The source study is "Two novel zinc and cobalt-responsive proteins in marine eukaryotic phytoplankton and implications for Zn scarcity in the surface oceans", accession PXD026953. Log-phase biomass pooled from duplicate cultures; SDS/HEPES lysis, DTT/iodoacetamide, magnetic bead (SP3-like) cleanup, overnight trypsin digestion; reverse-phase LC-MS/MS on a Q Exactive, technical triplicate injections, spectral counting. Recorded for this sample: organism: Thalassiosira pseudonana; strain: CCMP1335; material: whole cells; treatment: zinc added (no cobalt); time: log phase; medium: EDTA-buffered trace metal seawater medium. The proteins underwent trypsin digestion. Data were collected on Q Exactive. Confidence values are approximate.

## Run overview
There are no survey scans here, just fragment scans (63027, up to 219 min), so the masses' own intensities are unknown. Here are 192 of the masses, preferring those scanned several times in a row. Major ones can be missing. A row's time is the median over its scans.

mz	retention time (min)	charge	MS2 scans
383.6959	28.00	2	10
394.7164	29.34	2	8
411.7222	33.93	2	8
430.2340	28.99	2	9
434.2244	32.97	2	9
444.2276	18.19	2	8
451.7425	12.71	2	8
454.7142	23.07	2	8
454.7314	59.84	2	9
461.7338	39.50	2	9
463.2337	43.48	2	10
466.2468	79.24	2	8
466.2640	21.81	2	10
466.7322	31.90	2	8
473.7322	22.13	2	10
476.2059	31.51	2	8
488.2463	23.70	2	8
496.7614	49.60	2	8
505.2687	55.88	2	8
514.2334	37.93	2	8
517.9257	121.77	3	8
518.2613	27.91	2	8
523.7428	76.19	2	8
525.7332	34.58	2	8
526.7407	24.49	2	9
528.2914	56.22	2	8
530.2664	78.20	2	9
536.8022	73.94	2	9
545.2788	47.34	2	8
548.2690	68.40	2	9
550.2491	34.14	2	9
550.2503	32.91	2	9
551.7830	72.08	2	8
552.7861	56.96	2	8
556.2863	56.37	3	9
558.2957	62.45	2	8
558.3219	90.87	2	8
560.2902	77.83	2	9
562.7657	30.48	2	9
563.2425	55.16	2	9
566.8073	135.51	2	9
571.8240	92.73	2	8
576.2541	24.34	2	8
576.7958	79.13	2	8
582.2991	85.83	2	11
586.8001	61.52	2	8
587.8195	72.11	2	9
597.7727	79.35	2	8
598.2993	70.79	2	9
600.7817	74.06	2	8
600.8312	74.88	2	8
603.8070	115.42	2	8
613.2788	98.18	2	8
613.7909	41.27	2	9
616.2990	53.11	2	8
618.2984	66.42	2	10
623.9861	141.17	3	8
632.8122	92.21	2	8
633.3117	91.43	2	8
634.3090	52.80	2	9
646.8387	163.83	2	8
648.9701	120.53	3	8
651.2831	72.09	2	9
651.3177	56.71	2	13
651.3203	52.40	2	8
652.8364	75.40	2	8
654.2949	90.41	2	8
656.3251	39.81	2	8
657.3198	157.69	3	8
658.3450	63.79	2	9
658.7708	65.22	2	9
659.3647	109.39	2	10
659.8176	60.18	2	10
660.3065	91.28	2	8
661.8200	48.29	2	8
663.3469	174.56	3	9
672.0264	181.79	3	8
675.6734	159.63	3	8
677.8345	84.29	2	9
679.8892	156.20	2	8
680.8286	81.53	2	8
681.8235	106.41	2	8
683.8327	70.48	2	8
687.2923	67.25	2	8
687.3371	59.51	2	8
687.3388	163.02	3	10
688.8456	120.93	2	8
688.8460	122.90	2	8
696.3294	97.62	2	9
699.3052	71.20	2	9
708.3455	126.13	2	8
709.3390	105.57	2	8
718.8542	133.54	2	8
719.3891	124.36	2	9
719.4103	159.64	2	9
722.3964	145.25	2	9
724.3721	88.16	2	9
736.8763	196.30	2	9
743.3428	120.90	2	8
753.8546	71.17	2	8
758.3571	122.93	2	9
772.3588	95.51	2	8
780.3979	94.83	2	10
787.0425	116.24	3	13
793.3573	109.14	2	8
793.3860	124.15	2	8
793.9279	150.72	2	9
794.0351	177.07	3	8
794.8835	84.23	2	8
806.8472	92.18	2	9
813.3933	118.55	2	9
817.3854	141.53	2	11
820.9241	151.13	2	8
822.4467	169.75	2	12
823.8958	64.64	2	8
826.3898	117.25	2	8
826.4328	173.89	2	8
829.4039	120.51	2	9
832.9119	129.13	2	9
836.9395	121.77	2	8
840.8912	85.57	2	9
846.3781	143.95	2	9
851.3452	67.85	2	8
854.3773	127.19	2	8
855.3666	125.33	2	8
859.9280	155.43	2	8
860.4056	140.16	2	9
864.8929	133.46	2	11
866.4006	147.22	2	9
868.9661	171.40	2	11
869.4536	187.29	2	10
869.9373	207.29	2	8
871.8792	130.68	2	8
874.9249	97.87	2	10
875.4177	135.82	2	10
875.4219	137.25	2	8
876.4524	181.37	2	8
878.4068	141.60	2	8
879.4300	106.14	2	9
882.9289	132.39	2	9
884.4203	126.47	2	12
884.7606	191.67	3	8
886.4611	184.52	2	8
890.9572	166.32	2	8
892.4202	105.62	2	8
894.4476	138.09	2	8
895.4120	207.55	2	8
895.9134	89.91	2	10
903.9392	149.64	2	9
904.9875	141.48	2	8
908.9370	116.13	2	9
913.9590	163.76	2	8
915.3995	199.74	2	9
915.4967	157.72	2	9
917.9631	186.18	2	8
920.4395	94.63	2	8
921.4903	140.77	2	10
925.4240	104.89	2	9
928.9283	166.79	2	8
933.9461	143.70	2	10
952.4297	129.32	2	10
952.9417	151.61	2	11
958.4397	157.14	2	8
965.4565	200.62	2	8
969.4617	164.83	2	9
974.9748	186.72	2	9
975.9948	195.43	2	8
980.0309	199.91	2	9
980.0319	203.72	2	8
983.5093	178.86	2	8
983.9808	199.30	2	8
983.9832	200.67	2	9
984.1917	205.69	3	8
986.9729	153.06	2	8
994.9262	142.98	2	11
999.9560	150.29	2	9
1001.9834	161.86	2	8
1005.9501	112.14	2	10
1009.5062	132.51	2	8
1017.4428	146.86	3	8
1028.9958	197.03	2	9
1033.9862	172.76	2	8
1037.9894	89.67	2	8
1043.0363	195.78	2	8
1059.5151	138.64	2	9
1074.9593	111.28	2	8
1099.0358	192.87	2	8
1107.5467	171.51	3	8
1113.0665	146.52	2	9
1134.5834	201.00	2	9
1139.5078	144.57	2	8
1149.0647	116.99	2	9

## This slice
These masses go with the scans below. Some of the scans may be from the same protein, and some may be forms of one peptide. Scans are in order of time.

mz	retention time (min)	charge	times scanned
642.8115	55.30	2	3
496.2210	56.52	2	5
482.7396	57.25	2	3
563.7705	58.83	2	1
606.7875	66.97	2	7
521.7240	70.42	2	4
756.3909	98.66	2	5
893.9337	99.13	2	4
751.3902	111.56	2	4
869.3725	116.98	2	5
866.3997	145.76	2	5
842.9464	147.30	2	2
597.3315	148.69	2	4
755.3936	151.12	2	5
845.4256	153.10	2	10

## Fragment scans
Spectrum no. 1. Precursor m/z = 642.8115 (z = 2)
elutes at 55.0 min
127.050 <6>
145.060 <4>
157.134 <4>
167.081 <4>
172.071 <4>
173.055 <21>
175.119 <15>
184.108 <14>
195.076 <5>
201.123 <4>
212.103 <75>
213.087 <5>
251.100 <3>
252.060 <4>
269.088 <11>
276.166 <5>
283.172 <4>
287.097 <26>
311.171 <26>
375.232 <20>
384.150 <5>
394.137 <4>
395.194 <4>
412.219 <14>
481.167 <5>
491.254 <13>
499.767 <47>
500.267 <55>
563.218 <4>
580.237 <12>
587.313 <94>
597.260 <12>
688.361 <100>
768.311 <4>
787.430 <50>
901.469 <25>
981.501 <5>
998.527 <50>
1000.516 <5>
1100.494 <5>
Rank 1: DGNPNVTPDVTR
Confidence: very strong, 99%
Matched peaks:
mz,ion
145.060,a2
172.071,GN internal
173.055,b2
175.119,y1
184.108,NP-CO internal
201.123,VT internal
212.103,NP internal
213.087,PD internal
269.088,b3-H2O
276.166,y2
287.097,b3
311.171,PNV internal
375.232,y3
384.150,b4
412.219,PNVT internal
481.167,b5-NH3
491.254,y9-NH3++
499.767,y9++
500.267,y9++ M+1
580.237,b6-NH3
587.313,y5
597.260,b6
688.361,y6
787.430,y7
901.469,y8
981.501,y9-NH3
998.527,y9

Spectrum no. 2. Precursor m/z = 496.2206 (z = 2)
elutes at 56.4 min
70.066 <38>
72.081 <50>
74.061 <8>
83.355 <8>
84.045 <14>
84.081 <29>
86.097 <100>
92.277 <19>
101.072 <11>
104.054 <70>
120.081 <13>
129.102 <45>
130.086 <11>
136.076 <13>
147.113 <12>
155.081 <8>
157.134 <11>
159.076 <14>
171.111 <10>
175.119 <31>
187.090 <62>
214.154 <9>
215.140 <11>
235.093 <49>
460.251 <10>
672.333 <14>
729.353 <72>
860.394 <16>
Rank 1: MMGPDGVER
Confidence: very strong, 99%
Matched peaks:
mz,ion
70.066,imm. P
72.081,imm. V
84.045,imm. E-H2O
104.054,imm. M
155.081,GP internal
175.119,y1
235.093,a2
460.251,y4
672.333,y6
729.353,y7
860.394,y8

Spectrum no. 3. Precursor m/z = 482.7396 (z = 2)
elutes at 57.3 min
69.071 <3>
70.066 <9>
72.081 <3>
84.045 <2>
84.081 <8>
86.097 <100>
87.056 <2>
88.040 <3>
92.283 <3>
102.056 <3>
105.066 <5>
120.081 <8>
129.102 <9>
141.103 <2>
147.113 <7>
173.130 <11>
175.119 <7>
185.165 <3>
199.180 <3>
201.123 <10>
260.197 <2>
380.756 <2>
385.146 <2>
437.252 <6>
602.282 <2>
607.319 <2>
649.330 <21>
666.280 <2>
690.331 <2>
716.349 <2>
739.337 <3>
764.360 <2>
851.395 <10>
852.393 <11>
Rank 1: ISDPDYVR
Confidence: very strong, 98%
Matched peaks:
mz,ion
70.066,imm. P
72.081,imm. V
86.097,imm. L/I
88.040,imm. D
173.130,a2
175.119,y1
201.123,b2
437.252,y3
649.330,y5
764.360,y6
851.395,y7
852.393,y7 M+1

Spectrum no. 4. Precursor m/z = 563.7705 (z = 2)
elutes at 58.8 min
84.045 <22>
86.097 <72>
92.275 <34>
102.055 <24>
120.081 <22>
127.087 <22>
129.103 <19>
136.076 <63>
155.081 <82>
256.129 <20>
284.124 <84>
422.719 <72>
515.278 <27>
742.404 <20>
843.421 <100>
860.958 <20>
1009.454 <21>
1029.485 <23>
Rank 1: PGEPEALEER
Confidence: moderate, 65%
Runners-up: other - very weak, 35%
Matched peaks:
mz,ion
84.045,imm. E-H2O
86.097,imm. L/I
102.055,imm. E
127.087,a2
155.081,b2
256.129,a3
284.124,b3
843.421,y7
1029.485,y9

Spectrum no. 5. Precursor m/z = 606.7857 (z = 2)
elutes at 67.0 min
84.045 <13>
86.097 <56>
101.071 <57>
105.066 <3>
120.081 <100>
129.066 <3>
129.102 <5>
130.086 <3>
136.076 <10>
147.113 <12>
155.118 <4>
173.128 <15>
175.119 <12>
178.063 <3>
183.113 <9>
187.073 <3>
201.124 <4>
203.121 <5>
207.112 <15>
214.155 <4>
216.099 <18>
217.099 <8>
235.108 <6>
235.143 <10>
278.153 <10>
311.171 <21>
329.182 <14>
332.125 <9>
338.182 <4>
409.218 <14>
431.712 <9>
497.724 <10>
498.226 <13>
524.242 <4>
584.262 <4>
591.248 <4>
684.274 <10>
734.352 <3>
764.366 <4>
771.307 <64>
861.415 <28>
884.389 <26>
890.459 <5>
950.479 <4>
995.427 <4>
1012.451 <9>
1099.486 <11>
Rank 1: LSQISC[Carbamidomethyl]DAYR
Confidence: very strong, 99%
Matched peaks:
mz,ion
84.045,imm. Q-NH3
86.097,imm. L/I
101.071,imm. Q
136.076,imm. Y
173.128,a2
175.119,y1
183.113,b2-H2O
187.073,DA internal
201.124,b2
207.112,AY-CO internal
216.099,SQ internal
235.108,AY internal
311.171,b3-H2O
329.182,b3
338.182,y2
409.218,y3
497.724,y8-H2O++
524.242,y4
684.274,y5
771.307,y6
884.389,y7
995.427,y8-NH3
1012.451,y8
1099.486,y9

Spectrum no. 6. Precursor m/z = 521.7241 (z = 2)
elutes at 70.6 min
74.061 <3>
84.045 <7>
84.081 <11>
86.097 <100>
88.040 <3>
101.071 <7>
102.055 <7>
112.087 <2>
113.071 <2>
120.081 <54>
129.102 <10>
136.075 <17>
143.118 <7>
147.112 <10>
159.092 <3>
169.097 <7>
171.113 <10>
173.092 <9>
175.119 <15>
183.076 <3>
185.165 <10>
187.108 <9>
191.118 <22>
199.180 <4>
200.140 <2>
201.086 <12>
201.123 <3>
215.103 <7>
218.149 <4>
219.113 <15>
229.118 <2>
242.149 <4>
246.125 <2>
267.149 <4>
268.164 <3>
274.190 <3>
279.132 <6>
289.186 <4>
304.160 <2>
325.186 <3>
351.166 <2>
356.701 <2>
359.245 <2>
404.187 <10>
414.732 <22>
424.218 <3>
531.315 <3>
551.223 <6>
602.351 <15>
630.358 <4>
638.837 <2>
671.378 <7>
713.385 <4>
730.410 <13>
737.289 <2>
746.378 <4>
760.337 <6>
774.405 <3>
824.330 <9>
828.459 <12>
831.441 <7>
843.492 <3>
Rank 1: FASWM[Oxidation]GGDR
Confidence: very strong, 99%
Matched peaks:
mz,ion
88.040,imm. D
112.087,imm. R-NH3
120.081,imm. F
159.092,imm. W
175.119,y1
191.118,a2
219.113,b2
404.187,y4
551.223,y5
760.337,y7-CH4SO
824.330,y7
Likely co-fragmented peptide: EAIQAEIAAK (2+), giving y1 147.112, b2 201.086, y2 218.149, y3 289.186, y5 531.315, y6 602.351, y7 730.410, y8 843.492

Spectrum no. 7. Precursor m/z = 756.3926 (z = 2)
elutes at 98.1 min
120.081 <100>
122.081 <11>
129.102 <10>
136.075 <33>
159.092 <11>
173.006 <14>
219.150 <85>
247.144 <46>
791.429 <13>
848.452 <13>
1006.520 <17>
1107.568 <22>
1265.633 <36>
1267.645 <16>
Rank 1: FVSATGTGPVDAVYK
Confidence: strong, 90%
Matched peaks:
mz,ion
120.081,imm. F
129.102,y1-H2O
136.075,imm. Y
219.150,a2
247.144,b2
791.429,y7
848.452,y8
1006.520,y10
1107.568,y11
1265.633,y13

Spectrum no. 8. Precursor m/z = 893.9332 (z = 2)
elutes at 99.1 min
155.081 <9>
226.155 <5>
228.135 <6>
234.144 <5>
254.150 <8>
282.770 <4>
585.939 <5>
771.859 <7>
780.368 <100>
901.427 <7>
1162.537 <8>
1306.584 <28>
Rank 1: INPGVGSGGFSSSTTGFSK
Confidence: strong, 90%
Matched peaks:
mz,ion
155.081,PG internal
228.135,b2
234.144,y2
254.150,PGV internal
771.859,y17-NH3++
780.368,y17++
901.427,y9
1162.537,y12
1306.584,y14

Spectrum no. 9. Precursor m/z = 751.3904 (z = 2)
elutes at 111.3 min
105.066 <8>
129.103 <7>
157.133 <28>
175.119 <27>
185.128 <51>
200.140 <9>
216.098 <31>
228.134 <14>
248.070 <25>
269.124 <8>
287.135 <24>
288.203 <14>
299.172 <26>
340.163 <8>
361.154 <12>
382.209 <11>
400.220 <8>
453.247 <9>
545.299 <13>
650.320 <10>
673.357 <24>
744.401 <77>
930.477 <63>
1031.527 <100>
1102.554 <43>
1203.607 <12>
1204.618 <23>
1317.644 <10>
Rank 1: LANTATWAQQELR
Confidence: very strong, 99%
Matched peaks:
mz,ion
157.133,a2
175.119,y1
185.128,b2
216.098,NT internal
269.124,ANT-H2O internal
287.135,ANT internal
288.203,y2
299.172,b3
382.209,b4-H2O
400.220,b4
453.247,b5-H2O
545.299,y4
650.320,y11-H2O++
673.357,y5
744.401,y6
930.477,y7
1031.527,y8
1102.554,y9
1203.607,y10
1317.644,y11

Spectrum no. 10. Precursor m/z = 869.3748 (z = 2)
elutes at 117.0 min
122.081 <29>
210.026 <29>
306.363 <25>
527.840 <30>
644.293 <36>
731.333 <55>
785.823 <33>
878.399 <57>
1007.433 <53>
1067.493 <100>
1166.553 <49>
Rank 1: GLGC[Carbamidomethyl]DDIEFSPEDAGR
Confidence: weak, 60%
Runners-up: other - weak, 40%
Matched peaks:
mz,ion
644.293,y6
731.333,y7
878.399,y8
1007.433,b9

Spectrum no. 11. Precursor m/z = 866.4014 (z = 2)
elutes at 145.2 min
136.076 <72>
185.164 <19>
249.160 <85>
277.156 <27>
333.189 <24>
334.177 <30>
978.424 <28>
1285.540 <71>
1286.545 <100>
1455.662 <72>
Rank 1: YLGLGSYSQWDEGTR
Confidence: strong, 90%
Matched peaks:
mz,ion
136.076,imm. Y
249.160,a2
277.156,b2
333.189,y3
334.177,b3
978.424,y8
1285.540,y11
1286.545,y11 M+1
1455.662,y13

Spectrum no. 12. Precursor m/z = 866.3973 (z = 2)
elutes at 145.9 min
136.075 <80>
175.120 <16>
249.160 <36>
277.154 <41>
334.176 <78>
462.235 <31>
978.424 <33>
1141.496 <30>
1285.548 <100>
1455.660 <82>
The same precursor as scan 11. Shared peaks include that scan's b2, b3, y8, y11 and y13.
Rank 1: YLGLGSYSQWDEGTR
Confidence: strong, 90%
Matched peaks:
mz,ion
136.075,imm. Y
175.120,y1
249.160,a2
277.154,b2
334.176,b3
462.235,y4
978.424,y8
1141.496,y9
1285.548,y11
1455.660,y13

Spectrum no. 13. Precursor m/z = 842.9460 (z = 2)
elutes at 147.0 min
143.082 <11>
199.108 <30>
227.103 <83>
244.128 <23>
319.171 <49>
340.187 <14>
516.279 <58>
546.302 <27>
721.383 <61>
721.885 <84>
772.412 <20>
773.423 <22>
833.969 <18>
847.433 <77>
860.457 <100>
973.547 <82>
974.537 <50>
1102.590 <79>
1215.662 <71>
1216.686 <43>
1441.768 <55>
Rank 1: AATPELELSNLNIGSR
Confidence: very strong, 99%
Matched peaks:
mz,ion
143.082,b2
199.108,TP internal
227.103,PE internal
244.128,b3
319.171,y3
340.187,PEL internal
546.302,y5
721.383,y13++
721.885,y13++ M+1
773.423,y7
860.457,y8
973.547,y9
1102.590,y10
1215.662,y11
1441.768,y13

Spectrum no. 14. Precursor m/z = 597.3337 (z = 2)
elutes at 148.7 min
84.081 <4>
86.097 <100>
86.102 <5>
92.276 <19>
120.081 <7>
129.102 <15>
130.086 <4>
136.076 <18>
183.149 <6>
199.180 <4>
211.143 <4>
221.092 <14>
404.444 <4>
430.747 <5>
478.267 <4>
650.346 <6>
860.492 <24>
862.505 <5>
Rank 1: YGLPLTASPFK
Confidence: moderate, 80%
Runners-up: other - very weak, 20%
Matched peaks:
mz,ion
84.081,imm. K-NH3
86.097,imm. L/I
120.081,imm. F
129.102,y1-H2O
130.086,y1-NH3
136.076,imm. Y
183.149,LP-CO internal
211.143,LP internal
221.092,b2
430.747,y8++
478.267,y4
650.346,y6
860.492,y8

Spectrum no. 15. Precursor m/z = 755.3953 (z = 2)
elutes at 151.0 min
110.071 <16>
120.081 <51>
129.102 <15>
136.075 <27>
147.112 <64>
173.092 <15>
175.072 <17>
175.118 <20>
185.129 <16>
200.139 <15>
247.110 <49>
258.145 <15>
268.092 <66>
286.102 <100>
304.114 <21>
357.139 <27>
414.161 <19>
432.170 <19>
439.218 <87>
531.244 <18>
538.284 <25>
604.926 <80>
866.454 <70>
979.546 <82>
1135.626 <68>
Rank 1: DSTAGVLSQLVYEK
Confidence: very strong, 99%
Matched peaks:
mz,ion
129.102,y1-H2O
136.075,imm. Y
147.112,y1
173.092,TA internal
175.072,a2
258.145,y2-H2O
286.102,b3-H2O
304.114,b3
357.139,b4-H2O
414.161,b5-H2O
432.170,b5
439.218,y3
531.244,b6
538.284,y4
866.454,y7
979.546,y8
1135.626,y10

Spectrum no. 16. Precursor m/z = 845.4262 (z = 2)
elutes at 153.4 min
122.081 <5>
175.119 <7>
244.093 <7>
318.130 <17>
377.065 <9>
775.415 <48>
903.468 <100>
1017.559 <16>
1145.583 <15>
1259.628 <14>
Rank 1: TTDLNEIGAPVADAFR
Confidence: strong, 90%
Matched peaks:
mz,ion
175.119,y1
244.093,NE internal
318.130,b3
775.415,y7
903.468,y9
1145.583,y11
1259.628,y12

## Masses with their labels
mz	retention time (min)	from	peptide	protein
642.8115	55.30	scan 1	DGNPNVTPDVTR	PEPC2
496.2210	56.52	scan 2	MMGPDGVER	2-isopropylmalate synthase (B8BRI7)
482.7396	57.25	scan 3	ISDPDYVR	2-isopropylmalate synthase (B8BRI7)
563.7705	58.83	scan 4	PGEPEALEER (uncertain)	Orn/DAP/Arg decarboxylase 2 N-terminal domain-containing protein (B8BT13), if the peptide is right
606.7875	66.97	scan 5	LSQISC[Carbamidomethyl]DAYR	PEPC2
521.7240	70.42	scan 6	FASWM[Oxidation]GGDR	PEPC2
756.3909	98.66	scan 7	FVSATGTGPVDAVYK	2-isopropylmalate synthase (B8BRI7)
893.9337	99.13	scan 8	INPGVGSGGFSSSTTGFSK	Orn/DAP/Arg decarboxylase 2 N-terminal domain-containing protein (B8BT13)
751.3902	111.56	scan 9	LANTATWAQQELR	PEPC2
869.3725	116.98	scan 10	GLGC[Carbamidomethyl]DDIEFSPEDAGR (uncertain)	2-isopropylmalate synthase (B8BRI7), if the peptide is right
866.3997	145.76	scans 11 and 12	YLGLGSYSQWDEGTR	PEPC2
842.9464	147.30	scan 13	AATPELELSNLNIGSR	PEPC2
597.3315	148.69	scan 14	YGLPLTASPFK (uncertain)	PEPC2, if the peptide is right
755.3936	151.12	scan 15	DSTAGVLSQLVYEK	PEPC2
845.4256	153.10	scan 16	TTDLNEIGAPVADAFR	Orn/DAP/Arg decarboxylase 2 N-terminal domain-containing protein (B8BT13)

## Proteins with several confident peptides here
- Scans 1, 5, 6, 9, 11, 12, 13 and 15: 7 peptides of phosphoenolpyruvate carboxylase (PEPC2, W8VLS4, Thalassiosira pseudonana). These scans cover residues 222-235, 369-389, 453-465, 556-570, 814-823 and 838-853 of its 1036 residues. Scan 14 may belong here too.
- Scans 2, 3 and 7: 3 peptides of 2-isopropylmalate synthase (THAPSDRAFT_20928, B8BRI7, Thalassiosira pseudonana). These scans cover residues 80-87 and 516-539 of its 658 residues. Scan 10 may belong here too.
- Scans 8 and 16: 2 peptides of Orn/DAP/Arg decarboxylase 2 N-terminal domain-containing protein (THAPSDRAFT_20613, B8BT13, Thalassiosira pseudonana). These scans cover residues 182-200 and 285-300 of its 484 residues. Scan 4 may belong here too.